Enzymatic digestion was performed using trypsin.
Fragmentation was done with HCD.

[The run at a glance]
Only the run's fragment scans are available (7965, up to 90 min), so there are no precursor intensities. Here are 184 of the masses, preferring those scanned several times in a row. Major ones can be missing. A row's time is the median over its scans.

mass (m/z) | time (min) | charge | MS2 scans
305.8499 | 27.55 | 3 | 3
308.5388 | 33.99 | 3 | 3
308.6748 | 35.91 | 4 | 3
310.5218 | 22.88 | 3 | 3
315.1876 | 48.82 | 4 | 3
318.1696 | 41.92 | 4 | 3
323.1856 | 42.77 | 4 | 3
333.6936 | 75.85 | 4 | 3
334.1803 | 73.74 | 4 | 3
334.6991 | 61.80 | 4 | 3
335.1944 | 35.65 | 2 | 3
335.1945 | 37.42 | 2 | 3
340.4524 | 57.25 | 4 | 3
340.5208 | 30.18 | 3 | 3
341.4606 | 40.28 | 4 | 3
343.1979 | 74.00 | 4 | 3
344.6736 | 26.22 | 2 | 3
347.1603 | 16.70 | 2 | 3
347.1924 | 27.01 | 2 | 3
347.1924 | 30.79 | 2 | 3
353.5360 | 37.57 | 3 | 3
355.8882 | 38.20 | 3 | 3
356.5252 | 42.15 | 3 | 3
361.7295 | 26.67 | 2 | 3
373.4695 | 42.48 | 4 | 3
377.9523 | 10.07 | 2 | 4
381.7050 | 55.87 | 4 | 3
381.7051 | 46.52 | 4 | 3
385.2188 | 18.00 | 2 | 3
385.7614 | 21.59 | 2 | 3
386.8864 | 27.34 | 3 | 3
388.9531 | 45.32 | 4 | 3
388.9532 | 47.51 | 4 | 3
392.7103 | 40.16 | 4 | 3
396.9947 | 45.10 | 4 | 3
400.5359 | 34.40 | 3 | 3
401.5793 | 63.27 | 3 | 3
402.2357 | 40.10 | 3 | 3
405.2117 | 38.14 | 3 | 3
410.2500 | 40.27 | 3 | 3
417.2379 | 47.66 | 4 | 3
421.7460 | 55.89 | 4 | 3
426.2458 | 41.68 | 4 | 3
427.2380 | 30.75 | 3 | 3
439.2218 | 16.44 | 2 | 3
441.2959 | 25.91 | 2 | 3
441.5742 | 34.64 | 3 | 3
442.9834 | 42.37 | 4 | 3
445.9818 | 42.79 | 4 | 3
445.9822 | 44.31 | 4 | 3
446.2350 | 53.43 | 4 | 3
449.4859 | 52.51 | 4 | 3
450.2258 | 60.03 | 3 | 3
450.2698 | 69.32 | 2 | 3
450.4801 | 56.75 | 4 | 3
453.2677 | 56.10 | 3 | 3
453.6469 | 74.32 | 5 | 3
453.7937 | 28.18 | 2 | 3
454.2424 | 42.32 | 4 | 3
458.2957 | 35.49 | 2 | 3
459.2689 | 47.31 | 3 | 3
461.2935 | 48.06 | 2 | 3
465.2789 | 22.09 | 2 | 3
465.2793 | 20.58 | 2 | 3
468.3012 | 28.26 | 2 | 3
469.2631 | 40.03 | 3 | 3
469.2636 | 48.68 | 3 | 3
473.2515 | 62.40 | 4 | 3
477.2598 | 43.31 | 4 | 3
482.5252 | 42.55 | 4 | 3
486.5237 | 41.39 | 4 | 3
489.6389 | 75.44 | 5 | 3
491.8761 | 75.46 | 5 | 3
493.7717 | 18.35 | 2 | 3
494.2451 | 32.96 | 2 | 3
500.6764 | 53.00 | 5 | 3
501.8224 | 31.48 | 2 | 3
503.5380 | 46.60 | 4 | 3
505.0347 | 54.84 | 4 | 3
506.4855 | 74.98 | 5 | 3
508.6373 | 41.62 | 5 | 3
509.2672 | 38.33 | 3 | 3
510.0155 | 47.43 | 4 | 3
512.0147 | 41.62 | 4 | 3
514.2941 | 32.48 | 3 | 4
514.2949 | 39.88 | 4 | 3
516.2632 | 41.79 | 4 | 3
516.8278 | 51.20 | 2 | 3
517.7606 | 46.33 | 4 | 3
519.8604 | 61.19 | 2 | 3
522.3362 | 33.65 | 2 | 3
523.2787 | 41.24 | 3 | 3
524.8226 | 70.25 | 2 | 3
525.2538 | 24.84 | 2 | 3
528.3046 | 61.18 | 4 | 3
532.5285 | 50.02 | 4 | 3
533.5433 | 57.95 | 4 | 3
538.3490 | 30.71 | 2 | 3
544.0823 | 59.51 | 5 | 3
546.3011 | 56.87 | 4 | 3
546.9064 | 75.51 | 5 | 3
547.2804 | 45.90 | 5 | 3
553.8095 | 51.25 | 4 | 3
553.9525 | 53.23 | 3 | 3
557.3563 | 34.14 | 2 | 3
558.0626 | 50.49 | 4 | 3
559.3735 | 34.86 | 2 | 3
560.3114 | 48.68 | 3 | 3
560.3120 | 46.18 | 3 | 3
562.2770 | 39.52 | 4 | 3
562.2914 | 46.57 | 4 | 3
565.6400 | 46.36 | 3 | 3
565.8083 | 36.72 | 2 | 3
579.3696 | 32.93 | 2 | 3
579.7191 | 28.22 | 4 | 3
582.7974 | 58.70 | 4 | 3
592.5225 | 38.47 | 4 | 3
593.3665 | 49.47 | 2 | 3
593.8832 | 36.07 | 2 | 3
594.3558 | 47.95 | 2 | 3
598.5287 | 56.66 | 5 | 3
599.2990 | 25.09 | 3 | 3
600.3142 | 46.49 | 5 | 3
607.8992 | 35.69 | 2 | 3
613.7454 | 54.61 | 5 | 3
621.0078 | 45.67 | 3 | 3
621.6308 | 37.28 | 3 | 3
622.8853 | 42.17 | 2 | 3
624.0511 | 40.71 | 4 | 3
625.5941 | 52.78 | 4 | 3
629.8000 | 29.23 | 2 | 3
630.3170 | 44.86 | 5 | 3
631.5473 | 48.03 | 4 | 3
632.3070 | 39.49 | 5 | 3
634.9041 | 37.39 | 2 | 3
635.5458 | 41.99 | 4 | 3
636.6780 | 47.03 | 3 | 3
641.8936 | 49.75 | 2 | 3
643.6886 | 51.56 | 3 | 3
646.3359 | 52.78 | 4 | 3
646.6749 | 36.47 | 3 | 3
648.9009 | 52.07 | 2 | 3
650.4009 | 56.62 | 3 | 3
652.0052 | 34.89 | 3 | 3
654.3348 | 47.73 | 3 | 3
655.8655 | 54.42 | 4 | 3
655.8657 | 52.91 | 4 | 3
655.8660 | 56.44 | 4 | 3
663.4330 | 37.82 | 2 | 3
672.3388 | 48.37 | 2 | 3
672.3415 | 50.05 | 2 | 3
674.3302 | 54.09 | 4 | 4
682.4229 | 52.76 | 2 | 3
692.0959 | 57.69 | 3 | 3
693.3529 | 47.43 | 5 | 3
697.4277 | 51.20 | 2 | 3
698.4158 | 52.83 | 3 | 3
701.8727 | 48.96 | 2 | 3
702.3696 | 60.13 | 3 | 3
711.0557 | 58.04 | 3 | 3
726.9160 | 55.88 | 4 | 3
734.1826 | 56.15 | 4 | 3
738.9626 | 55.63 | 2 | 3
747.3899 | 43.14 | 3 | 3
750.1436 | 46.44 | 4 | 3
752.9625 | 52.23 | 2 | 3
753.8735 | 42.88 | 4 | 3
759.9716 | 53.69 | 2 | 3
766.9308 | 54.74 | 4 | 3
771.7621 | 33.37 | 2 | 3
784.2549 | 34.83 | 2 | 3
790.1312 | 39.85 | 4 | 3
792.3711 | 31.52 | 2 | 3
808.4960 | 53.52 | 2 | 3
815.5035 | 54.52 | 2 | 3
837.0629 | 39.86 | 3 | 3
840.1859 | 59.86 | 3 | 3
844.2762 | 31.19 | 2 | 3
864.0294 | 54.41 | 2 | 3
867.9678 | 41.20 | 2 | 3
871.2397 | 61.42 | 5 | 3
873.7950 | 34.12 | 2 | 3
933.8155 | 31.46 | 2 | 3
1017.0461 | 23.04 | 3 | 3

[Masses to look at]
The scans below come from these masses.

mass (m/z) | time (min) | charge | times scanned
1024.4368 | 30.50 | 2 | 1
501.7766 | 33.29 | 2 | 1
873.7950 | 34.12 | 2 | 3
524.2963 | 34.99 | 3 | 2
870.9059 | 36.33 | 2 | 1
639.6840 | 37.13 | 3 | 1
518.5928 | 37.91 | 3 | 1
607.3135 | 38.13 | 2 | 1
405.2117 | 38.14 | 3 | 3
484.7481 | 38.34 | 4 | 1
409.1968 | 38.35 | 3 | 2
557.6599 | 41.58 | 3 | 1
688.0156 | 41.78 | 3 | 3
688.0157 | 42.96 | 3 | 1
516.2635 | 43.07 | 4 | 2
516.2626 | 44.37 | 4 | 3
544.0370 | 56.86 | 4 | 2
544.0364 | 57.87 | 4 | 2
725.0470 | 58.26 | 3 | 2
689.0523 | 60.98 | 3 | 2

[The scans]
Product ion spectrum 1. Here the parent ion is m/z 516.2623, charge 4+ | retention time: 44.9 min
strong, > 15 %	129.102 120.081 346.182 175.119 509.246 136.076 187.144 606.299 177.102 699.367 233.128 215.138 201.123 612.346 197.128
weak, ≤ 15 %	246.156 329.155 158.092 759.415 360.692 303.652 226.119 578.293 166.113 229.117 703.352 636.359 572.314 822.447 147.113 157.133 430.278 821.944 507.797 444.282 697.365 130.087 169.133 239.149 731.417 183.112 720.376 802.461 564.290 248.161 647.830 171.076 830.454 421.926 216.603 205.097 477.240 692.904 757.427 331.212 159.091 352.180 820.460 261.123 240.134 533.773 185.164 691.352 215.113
Peak labels: F immonium = 120.081, y4 = 346.182, y1 = 175.119, y5 = 509.246, Y immonium = 136.076, LT-CO internal = 187.144, y6 = 606.299, PY-CO internal = 233.128, LT internal = 215.138, a2 = 201.123, LT-H2O internal = 197.128, y4-NH3 = 329.155, y1-NH3 = 158.092, y6^2 = 303.652, b10^2 = 578.293, b2 = 229.117, b7 = 822.447, PY internal = 261.123, b9-H2O^2 = 533.773, b6-H2O = 691.352, y2-NH3 = 215.113
Top candidate: LDSQKHIDFALTSPYGGGR
Reliability: very likely, 90%
Close rivals: n/a

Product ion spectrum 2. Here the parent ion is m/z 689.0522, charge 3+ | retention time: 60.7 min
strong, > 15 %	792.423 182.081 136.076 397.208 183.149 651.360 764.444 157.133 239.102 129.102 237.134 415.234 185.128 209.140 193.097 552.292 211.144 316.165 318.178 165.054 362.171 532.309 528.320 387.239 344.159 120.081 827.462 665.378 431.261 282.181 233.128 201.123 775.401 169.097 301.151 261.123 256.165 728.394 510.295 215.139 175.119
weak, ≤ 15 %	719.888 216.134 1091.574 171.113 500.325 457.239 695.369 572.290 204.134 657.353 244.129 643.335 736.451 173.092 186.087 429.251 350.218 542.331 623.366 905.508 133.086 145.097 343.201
Peak labels: y7 = 792.423, Y immonium = 136.076, PIAD internal = 397.208, b6 = 651.360, b7 = 764.444, y1-H2O = 129.102, b2 = 237.134, VPAF internal = 415.234, a2 = 209.140, b5 = 552.292, PAF internal = 316.165, y3 = 318.178, PYT internal = 362.171, y5 = 532.309, PAFVL internal = 528.320, PYT-H2O internal = 344.159, F immonium = 120.081, y4 = 431.261, PIA internal = 282.181, y7-NH3 = 775.401, y3-NH3 = 301.151, PIADI internal = 510.295, y4^2 = 216.134, y10 = 1091.574, y6 = 695.369, y2 = 204.134, a7 = 736.451, a6 = 623.366, y8 = 905.508
Top candidate: HVPAFVLPIADIPYTINGK
Reliability: near certain, 99%
Close rivals: n/a
Probable co-eluting peptide: AIASKADAVKDINASLAALGY, 3+, precursor 688.04. Ions: y1 = 182.081, b2 = 185.128, y2 = 239.102, b3 = 256.165, b6 = 542.331, b7 = 657.353, b8 = 728.394, b9 = 827.462

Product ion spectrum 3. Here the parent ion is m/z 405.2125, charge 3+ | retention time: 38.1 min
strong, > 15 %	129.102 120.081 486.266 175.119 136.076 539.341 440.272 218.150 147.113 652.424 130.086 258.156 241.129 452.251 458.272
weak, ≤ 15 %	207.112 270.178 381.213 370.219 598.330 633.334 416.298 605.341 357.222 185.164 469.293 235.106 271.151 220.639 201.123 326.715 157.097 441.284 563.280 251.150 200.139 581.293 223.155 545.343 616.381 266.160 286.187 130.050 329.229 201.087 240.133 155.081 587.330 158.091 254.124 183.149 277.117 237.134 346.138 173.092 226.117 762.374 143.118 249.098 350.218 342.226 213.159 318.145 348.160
Peak labels: y1-H2O = 129.102, F immonium = 120.081, b4 = 486.266, Y immonium = 136.076, y2 = 218.150, y1 = 147.113, y1-NH3 = 130.086, b2 = 258.156, b2-NH3 = 241.129, y4 = 452.251, a4 = 458.272, y3 = 381.213, b5 = 633.334, a5 = 605.341, b3 = 357.222, y2-NH3 = 201.123, y5-H2O = 563.280, y2-H2O = 200.139, y5 = 581.293, a3 = 329.229, b6 = 762.374
Top candidate: TRVEFEAYAK
Reliability: near certain, 99%
Close rivals: n/a

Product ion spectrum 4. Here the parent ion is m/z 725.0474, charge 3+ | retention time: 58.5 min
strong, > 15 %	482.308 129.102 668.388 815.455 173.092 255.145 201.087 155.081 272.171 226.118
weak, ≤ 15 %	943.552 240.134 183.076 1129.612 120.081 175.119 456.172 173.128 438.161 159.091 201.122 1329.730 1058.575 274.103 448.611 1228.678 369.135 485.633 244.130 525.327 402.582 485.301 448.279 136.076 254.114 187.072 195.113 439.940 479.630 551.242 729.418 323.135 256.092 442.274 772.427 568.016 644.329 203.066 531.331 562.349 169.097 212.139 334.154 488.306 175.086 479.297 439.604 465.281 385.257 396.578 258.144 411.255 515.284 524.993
Peak labels: y4 = 482.308, y5 = 668.388, y6 = 815.455, a2 = 173.092, y2-NH3 = 255.145, b2 = 201.087, y2 = 272.171, y7 = 943.552, EK-H2O internal = 240.134, b2-H2O = 183.076, y9 = 1129.612, F immonium = 120.081, y1 = 175.119, b5-H2O = 456.172, SL-CO internal = 173.128, W immonium = 159.091, SL internal = 201.122, y11 = 1329.730, y8 = 1058.575, ADS internal = 274.103, y10 = 1228.678, a3 = 244.130, b3-H2O = 254.114, AD internal = 187.072, y12^2 = 729.418, ADS-H2O internal = 256.092, DS internal = 203.066, FW internal = 334.154, y4-NH3 = 465.281, y3 = 385.257, EK internal = 258.144
Top candidate: EAADSLEKTVADKFWPLPR
Reliability: near certain, 99%
Close rivals: n/a

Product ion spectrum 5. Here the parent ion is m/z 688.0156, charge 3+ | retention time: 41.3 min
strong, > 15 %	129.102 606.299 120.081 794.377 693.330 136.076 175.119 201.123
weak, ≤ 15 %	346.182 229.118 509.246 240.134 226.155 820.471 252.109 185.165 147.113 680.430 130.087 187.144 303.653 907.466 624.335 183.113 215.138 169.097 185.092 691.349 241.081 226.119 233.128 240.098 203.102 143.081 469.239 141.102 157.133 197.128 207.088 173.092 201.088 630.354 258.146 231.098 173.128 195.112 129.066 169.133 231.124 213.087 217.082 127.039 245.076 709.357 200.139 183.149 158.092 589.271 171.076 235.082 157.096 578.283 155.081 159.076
Same neutral mass as scan 1, at another charge, but 4 min earlier. Shared peaks include that scan's b2, y1, y4, y5, y6 and y6^2.
Peak labels: y6 = 606.299, F immonium = 120.081, y8 = 794.377, y7 = 693.330, Y immonium = 136.076, y1 = 175.119, a2 = 201.123, y4 = 346.182, b2 = 229.118, y5 = 509.246, y6^2 = 303.653, y9 = 907.466, b6-H2O = 691.349, b8^2 = 469.239, b6 = 709.357, y1-NH3 = 158.092, y6-NH3 = 589.271
Top candidate: LDSQKHIDFALTSPYGGGR
Reliability: near certain, 99%
Close rivals: n/a

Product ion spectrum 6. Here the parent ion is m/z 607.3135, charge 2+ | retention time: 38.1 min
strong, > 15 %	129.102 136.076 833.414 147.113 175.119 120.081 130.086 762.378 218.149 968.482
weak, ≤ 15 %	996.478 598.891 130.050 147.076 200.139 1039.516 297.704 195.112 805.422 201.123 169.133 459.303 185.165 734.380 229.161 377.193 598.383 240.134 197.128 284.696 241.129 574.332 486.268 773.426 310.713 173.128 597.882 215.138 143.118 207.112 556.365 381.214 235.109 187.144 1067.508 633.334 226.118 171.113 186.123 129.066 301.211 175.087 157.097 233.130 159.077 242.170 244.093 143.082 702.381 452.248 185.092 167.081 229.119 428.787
The same neutral mass as scan 3, at another charge and at about the same time. The peaks in common include scan 3's b4, b5, b6, y1, y2, y3 and y4.
Peak labels: y1-H2O = 129.102, Y immonium = 136.076, b7 = 833.414, y1 = 147.113, F immonium = 120.081, y1-NH3 = 130.086, b6 = 762.378, y2 = 218.149, a8 = 968.482, b8 = 996.478, y2-H2O = 200.139, a9 = 1039.516, a7 = 805.422, y2-NH3 = 201.123, a6 = 734.380, b2-NH3 = 241.129, b4 = 486.268, y3 = 381.214, b9 = 1067.508, b5 = 633.334, y4 = 452.248
Top candidate: TRVEFEAYAK
Reliability: near certain, 99%
Close rivals: n/a

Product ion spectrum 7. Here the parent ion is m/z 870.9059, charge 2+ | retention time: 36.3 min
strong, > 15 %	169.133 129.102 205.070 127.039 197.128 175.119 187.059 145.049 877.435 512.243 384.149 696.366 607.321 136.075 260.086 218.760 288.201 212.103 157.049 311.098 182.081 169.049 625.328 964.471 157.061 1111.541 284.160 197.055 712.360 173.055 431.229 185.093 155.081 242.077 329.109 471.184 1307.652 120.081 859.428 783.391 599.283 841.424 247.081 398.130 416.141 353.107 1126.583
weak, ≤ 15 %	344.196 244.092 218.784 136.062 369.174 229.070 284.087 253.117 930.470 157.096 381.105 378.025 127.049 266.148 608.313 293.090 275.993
Peak labels: y8 = 877.435, PNGDK internal = 512.243, PNGD internal = 384.149, Y immonium = 136.075, b3 = 260.086, y1 = 182.081, PNGDKL internal = 625.328, y9 = 964.471, y10 = 1111.541, SPV internal = 284.160, b2 = 173.055, SPVF internal = 431.229, b3-H2O = 242.077, b4-H2O = 329.109, y12 = 1307.652, F immonium = 120.081, y8-H2O = 859.428, b5-H2O = 416.141, PVF internal = 344.196, y2 = 253.117, SPV-H2O internal = 266.148
Top candidate: GDSSSPVFSPNGDKLAY
Reliability: near certain, 99%
Close rivals: n/a

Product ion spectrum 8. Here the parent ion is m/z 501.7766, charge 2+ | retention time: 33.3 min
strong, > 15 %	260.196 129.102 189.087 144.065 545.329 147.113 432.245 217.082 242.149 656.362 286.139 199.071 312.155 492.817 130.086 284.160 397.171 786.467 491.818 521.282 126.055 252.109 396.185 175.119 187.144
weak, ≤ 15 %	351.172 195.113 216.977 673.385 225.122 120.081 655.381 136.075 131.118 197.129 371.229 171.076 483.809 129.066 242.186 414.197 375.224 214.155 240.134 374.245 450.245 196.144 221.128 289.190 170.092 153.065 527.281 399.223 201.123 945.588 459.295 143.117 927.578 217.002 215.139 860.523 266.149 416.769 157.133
Peak labels: y2 = 260.196, y1-H2O = 129.102, a2 = 189.087, y5 = 545.329, y1 = 147.113, y4 = 432.245, b2 = 217.082, LQ internal = 242.149, y6-NH3 = 656.362, IGD internal = 286.139, b2-H2O = 199.071, b3-H2O = 312.155, y1-NH3 = 130.086, y7 = 786.467, TL-CO internal = 187.144, y6 = 673.385, y6-H2O = 655.381, TL-H2O internal = 197.129, y2-H2O = 242.186, QIGD internal = 414.197, y3 = 375.224, LQ-CO internal = 214.155, IGDL internal = 399.223, TL internal = 215.139
Top candidate: DTLQIGDLK
Reliability: near certain, 99%
Close rivals: n/a

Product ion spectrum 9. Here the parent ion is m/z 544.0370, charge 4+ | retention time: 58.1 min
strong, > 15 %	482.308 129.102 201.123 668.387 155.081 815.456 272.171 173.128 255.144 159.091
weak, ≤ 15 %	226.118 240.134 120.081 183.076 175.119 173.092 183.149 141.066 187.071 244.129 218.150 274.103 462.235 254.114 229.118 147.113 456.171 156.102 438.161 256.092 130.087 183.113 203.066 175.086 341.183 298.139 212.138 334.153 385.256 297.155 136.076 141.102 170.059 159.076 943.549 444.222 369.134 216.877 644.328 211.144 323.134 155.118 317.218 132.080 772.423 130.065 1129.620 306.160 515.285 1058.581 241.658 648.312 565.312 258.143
Same neutral mass as scan 4, at another charge and at about the same time. Shared peaks include that scan's y2, y3, y4, y5, y6, y7, y8 and y9.
Peak labels: y4 = 482.308, SL internal = 201.123, y5 = 668.387, y6 = 815.456, y2 = 272.171, SL-CO internal = 173.128, y2-NH3 = 255.144, W immonium = 159.091, EK-H2O internal = 240.134, F immonium = 120.081, b2-H2O = 183.076, y1 = 175.119, a2 = 173.092, PL-CO internal = 183.149, AD internal = 187.071, a3 = 244.129, ADS internal = 274.103, ADKF internal = 462.235, b3-H2O = 254.114, b5-H2O = 456.171, ADS-H2O internal = 256.092, SL-H2O internal = 183.113, DS internal = 203.066, FW internal = 334.153, y3 = 385.256, AD-CO internal = 159.076, y7 = 943.549, PL internal = 211.144, y9 = 1129.620, FW-CO internal = 306.160, y8 = 1058.581, y4^2 = 241.658, y9^2 = 565.312, EK internal = 258.143
Top candidate: EAADSLEKTVADKFWPLPR
Reliability: near certain, 99%
Close rivals: n/a

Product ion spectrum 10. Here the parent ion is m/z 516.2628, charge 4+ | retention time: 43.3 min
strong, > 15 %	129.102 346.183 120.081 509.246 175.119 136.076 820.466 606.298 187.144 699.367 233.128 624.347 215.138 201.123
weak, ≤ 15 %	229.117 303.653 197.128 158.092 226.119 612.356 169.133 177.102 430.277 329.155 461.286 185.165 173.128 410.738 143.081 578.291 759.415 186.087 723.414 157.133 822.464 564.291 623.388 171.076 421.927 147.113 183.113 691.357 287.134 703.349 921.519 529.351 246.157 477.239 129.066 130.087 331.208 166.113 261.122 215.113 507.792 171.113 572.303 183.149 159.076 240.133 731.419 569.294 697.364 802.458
Same precursor as scan 1, but 2 min earlier. The peaks in common include that scan's b2, b10^2, y1, y4, y5, y6 and y6^2.
Peak labels: y4 = 346.183, F immonium = 120.081, y5 = 509.246, y1 = 175.119, Y immonium = 136.076, y6 = 606.298, a2 = 201.123, b2 = 229.117, y6^2 = 303.653, y1-NH3 = 158.092, y4-NH3 = 329.155, b10^2 = 578.291, b6-H2O = 691.357, y2-NH3 = 215.113, b5 = 572.303
Top candidate: LDSQKHIDFALTSPYGGGR
Reliability: very likely, 90%
Close rivals: n/a

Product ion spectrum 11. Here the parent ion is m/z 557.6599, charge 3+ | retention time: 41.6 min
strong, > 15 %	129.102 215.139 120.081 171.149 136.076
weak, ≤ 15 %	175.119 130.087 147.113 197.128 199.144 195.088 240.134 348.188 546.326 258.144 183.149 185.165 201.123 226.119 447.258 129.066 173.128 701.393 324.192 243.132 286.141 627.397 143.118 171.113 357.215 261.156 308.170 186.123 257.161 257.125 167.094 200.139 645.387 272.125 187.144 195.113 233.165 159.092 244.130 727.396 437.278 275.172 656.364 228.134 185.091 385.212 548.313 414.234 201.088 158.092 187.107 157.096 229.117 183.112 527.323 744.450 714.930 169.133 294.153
Peak labels: y1-H2O = 129.102, a2 = 215.139, y1-NH3 = 130.087, y1 = 147.113, y3 = 348.188, y5 = 546.326, y4 = 447.258, b2 = 243.132, y2 = 261.156, y6 = 645.387, y2-NH3 = 244.130, y13^2 = 714.930
Top candidate: EILGEKVEKVVVSNK
Reliability: near certain, 99%
Close rivals: n/a

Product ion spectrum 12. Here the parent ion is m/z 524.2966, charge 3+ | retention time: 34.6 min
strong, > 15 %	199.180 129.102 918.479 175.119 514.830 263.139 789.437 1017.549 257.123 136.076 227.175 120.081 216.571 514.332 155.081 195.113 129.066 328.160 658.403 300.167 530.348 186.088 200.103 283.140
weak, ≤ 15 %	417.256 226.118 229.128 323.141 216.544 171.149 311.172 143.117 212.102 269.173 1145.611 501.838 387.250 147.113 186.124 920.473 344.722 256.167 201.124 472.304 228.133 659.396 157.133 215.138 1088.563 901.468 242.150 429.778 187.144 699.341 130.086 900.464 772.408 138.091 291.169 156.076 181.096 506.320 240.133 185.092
Peak labels: a2 = 199.180, y7 = 918.479, y1 = 175.119, y6 = 789.437, y8 = 1017.549, AGAG internal = 257.123, b2 = 227.175, y5 = 658.403, y4 = 530.348, GAG internal = 186.088, AGA internal = 200.103, y3 = 417.256, y10 = 1145.611, GAV internal = 228.133, y7-NH3 = 901.468, LAG internal = 242.150, y7-H2O = 900.464, y6-NH3 = 772.408
Top candidate: LLAGAGAVEMQLNKR
Reliability: near certain, 99%
Close rivals: n/a

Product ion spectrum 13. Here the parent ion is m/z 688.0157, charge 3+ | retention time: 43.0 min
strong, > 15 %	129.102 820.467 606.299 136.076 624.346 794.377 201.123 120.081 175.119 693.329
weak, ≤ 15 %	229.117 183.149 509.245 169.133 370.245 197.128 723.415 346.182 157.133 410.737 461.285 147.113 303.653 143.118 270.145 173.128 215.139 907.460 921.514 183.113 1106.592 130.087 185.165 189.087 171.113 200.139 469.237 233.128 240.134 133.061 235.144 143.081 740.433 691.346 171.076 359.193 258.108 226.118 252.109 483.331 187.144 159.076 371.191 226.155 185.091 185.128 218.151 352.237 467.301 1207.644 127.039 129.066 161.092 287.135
The same precursor as scan 5, but 2 min later. Recurring here: scan 5's y1, y4, y5, y6, y6^2, y7, y8 and y9.
Peak labels: y6 = 606.299, Y immonium = 136.076, y8 = 794.377, a2 = 201.123, F immonium = 120.081, y1 = 175.119, y7 = 693.329, b2 = 229.117, y5 = 509.245, y4 = 346.182, y6^2 = 303.653, y9 = 907.460, b8^2 = 469.237, b6-H2O = 691.346
Top candidate: LDSQKHIDFALTSPYGGGR
Reliability: near certain, 99%
Close rivals: n/a
Probable co-eluting peptide: AAKVLEQLTGQTPVYSKAR, 3+, precursor 687.39. Ions: b2 = 143.081, b4 = 370.245, b5 = 483.331, y5 = 624.346, y6 = 723.415, b7 = 740.433, y7 = 820.467, y8 = 921.514, y10 = 1106.592, y11 = 1207.644

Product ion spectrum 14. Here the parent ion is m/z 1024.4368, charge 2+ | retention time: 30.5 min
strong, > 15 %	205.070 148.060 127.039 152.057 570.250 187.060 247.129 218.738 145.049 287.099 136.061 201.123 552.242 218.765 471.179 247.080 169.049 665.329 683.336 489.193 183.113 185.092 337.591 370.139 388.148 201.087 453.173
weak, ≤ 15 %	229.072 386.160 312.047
Peak labels: y1 = 148.060, b7-H2O = 570.250, y2 = 247.129, b4 = 287.099, b6-H2O = 471.179, b8-H2O = 683.336, b6 = 489.193, b5-H2O = 370.139, b5 = 388.148
Top candidate: GGGDTTVIGGPSGDDGGNSAEVE
Reliability: toss-up, 60%
Close rivals: n/a

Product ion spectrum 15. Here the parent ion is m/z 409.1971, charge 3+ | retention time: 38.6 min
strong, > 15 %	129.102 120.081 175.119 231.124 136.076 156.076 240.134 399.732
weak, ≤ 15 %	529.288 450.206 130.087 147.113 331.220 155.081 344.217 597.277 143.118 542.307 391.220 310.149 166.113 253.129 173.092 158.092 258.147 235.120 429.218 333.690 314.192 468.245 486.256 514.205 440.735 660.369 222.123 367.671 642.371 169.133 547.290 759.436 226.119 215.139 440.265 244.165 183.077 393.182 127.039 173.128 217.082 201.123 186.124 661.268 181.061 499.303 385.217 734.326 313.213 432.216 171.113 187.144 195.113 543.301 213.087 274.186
Peak labels: F immonium = 120.081, y1 = 156.076, b8-NH3^2 = 450.206, y6-CH4SO = 597.277, y3 = 310.149, y2 = 253.129, a2 = 173.092, y5 = 514.205, b5-H2O = 547.290, b2-H2O = 183.077, y6 = 661.268
Top candidate: EAVKHFGM[+15.9949]GPH
Reliability: likely, 65%
Close rivals: n/a

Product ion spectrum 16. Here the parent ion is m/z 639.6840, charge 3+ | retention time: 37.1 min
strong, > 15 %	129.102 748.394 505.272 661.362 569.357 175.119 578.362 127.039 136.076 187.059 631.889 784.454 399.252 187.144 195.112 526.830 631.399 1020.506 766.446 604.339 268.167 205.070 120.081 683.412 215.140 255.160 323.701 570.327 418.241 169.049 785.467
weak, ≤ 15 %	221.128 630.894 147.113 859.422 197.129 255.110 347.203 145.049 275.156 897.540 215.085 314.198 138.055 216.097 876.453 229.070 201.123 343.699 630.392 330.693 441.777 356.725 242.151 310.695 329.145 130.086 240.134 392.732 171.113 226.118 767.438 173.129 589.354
Peak labels: y8 = 748.394, y5 = 505.272, y7 = 661.362, y1 = 175.119, b7 = 784.454, y11 = 1020.506, b7-H2O = 766.446, y6 = 604.339, b6 = 683.412, b5 = 570.327, y4 = 418.241, y9-NH3 = 859.422, y3 = 347.203, b8 = 897.540, y9 = 876.453, EQA internal = 329.145, b7^2 = 392.732
Top candidate: KLEQAITIGSQSGVSATAR
Reliability: near certain, 99%
Close rivals: n/a

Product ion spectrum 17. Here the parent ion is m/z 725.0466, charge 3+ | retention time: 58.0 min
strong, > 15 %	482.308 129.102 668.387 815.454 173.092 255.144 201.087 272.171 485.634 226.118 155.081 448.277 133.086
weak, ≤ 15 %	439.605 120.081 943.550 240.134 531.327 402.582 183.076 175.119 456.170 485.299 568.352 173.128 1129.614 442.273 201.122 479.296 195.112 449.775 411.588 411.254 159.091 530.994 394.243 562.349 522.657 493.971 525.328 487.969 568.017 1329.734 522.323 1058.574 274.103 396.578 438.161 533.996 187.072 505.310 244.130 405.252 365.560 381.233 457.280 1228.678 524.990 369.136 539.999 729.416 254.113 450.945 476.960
The same neutral mass as scan 9, in a different charge state and at about the same time. The peaks in common include that scan's y1, y2, y4, y5, y6, y7, y8 and y9.
Peak labels: y4 = 482.308, y5 = 668.387, y6 = 815.454, a2 = 173.092, y2-NH3 = 255.144, b2 = 201.087, y2 = 272.171, F immonium = 120.081, y7 = 943.550, b2-H2O = 183.076, y1 = 175.119, b5-H2O = 456.170, SL-CO internal = 173.128, y9 = 1129.614, SL internal = 201.122, W immonium = 159.091, y11 = 1329.734, y8 = 1058.574, ADS internal = 274.103, AD internal = 187.072, a3 = 244.130, y10 = 1228.678, b4-H2O = 369.136, y12^2 = 729.416, b3-H2O = 254.113
Top candidate: EAADSLEKTVADKFWPLPR
Reliability: near certain, 99%
Close rivals: n/a

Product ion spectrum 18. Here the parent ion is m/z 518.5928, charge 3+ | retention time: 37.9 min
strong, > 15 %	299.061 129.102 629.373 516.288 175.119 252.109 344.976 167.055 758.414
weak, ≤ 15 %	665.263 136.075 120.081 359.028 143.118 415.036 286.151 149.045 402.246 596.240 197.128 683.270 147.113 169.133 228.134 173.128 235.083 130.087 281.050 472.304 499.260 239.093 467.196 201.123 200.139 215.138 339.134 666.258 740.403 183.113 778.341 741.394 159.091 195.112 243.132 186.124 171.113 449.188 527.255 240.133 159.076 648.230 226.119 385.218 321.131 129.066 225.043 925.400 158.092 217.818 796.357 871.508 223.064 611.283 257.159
Peak labels: y5 = 629.373, y4 = 516.288, y1 = 175.119, b2 = 252.109, y6 = 758.414, b6-H2O = 665.263, y2-NH3 = 286.151, y3 = 402.246, b5 = 596.240, b6 = 683.270, b2-NH3 = 235.083, y4-NH3 = 499.260, b4 = 467.196, y6-H2O = 740.403, b7-H2O = 778.341, y6-NH3 = 741.394, b4-H2O = 449.188, y3-NH3 = 385.218, b3-H2O = 321.131, b8 = 925.400, y1-NH3 = 158.092, b7 = 796.357
Top candidate: NHSQESLELNVQR
Reliability: near certain, 99%
Close rivals: n/a

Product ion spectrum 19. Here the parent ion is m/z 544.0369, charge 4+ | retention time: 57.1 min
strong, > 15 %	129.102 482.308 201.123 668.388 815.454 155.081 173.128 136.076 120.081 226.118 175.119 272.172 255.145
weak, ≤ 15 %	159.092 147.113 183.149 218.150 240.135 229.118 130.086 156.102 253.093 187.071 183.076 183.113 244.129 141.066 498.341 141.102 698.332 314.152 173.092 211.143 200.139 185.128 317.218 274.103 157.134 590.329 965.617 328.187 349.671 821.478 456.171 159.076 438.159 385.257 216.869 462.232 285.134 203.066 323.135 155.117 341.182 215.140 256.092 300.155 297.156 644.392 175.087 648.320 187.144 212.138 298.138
The same precursor as scan 9. Shared peaks include scan 9's y1, y2, y3, y4, y5 and y6.
Peak labels: y4 = 482.308, y5 = 668.388, y6 = 815.454, F immonium = 120.081, y1 = 175.119, y2 = 272.172, y2-NH3 = 255.145, W immonium = 159.092, b2-H2O = 183.076, a3 = 244.129, a2 = 173.092, ADS internal = 274.103, b5-H2O = 456.171, y3 = 385.257, ADKF internal = 462.232, ADS-H2O internal = 256.092
Top candidate: EAADSLEKTVADKFWPLPR
Reliability: very likely, 90%
Close rivals: n/a

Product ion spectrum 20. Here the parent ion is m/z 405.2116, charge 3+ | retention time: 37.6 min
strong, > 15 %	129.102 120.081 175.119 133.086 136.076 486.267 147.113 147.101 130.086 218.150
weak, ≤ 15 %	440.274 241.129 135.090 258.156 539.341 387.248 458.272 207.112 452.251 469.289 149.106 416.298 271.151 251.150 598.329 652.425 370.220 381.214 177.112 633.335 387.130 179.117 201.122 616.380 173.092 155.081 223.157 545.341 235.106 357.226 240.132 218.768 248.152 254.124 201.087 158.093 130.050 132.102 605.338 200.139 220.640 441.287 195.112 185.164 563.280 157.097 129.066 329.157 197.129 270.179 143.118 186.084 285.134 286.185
Same neutral mass as scan 6, at another charge. Recurring here: scan 6's b4, b5, y1, y2, y3 and y4.
Peak labels: y1-H2O = 129.102, F immonium = 120.081, Y immonium = 136.076, b4 = 486.267, y1 = 147.113, y1-NH3 = 130.086, y2 = 218.150, b2-NH3 = 241.129, b2 = 258.156, a4 = 458.272, y4 = 452.251, y3 = 381.214, b5 = 633.335, b3^2 = 179.117, y2-NH3 = 201.122, b3 = 357.226, a5 = 605.338, y2-H2O = 200.139, y5-H2O = 563.280
Top candidate: TRVEFEAYAK
Reliability: near certain, 99%
Close rivals: n/a

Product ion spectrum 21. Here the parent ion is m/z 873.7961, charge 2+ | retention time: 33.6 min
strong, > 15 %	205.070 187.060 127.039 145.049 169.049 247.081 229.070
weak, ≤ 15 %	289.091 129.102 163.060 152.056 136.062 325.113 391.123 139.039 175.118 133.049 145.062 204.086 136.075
Peak labels: no assignments
Top candidate: not identified

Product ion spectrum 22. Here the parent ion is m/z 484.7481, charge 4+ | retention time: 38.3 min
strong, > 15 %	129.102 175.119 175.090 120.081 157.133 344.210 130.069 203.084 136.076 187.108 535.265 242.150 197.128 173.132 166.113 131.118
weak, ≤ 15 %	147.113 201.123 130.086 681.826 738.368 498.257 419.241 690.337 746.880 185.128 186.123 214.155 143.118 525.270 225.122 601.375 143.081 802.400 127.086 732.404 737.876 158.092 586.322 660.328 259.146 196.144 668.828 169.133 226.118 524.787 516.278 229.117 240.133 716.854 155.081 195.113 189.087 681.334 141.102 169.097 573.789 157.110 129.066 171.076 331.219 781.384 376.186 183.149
Peak labels: no assignments
Top candidate: unassigned

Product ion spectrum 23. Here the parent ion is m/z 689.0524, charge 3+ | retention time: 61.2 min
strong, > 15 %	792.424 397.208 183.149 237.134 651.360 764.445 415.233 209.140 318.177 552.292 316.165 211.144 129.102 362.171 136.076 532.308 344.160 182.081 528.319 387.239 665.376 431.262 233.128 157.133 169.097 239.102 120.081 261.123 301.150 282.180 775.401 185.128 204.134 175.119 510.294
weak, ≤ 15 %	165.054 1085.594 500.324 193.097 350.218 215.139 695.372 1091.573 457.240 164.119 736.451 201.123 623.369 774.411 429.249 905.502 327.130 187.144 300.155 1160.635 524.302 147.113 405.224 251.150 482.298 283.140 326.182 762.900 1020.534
Same precursor as scan 2 and at about the same time. Shared peaks include scan 2's y2, y3, y4, y5, y6, y7, y8 and y10.
Peak labels: y7 = 792.424, PIAD internal = 397.208, LP-CO internal = 183.149, b2 = 237.134, b6 = 651.360, b7 = 764.445, VPAF internal = 415.233, a2 = 209.140, y3 = 318.177, b5 = 552.292, PAF internal = 316.165, LP internal = 211.144, y1-H2O = 129.102, PYT internal = 362.171, Y immonium = 136.076, y5 = 532.308, PYT-H2O internal = 344.160, PAFVL internal = 528.319, y4 = 431.262, PY-CO internal = 233.128, IA-CO internal = 157.133, PA internal = 169.097, F immonium = 120.081, PY internal = 261.123, y3-NH3 = 301.150, PIA internal = 282.180, y7-NH3 = 775.401, IA internal = 185.128, y2 = 204.134, PIADI internal = 510.294, TI internal = 215.139, y6 = 695.372, y10 = 1091.573, a7 = 736.451, a6 = 623.369, y7-H2O = 774.411, y8 = 905.502, TI-CO internal = 187.144, IAD internal = 300.155, b11 = 1160.635, y1 = 147.113, b4 = 405.224, b6^2 = 326.182, y9 = 1020.534
Top candidate: HVPAFVLPIADIPYTINGK
Reliability: near certain, 99%
Close rivals: n/a

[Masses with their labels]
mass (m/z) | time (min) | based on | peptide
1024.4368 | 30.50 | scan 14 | GGGDTTVIGGPSGDDGGNSAEVE (uncertain)
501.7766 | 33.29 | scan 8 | DTLQIGDLK
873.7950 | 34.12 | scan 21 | unknown
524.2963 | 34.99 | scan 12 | LLAGAGAVEMQLNKR
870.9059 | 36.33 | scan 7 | GDSSSPVFSPNGDKLAY
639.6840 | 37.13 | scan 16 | KLEQAITIGSQSGVSATAR
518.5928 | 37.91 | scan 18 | NHSQESLELNVQR
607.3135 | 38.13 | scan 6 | TRVEFEAYAK
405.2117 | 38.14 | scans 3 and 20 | TRVEFEAYAK
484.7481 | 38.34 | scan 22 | unknown
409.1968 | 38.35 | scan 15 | EAVKHFGM[+15.9949]GPH (uncertain)
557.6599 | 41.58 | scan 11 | EILGEKVEKVVVSNK
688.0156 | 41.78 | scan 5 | LDSQKHIDFALTSPYGGGR
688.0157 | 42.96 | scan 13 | LDSQKHIDFALTSPYGGGR
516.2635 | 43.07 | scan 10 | LDSQKHIDFALTSPYGGGR
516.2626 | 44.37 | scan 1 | LDSQKHIDFALTSPYGGGR
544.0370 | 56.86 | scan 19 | EAADSLEKTVADKFWPLPR
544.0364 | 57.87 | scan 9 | EAADSLEKTVADKFWPLPR
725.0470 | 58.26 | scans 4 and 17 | EAADSLEKTVADKFWPLPR
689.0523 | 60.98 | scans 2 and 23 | HVPAFVLPIADIPYTINGK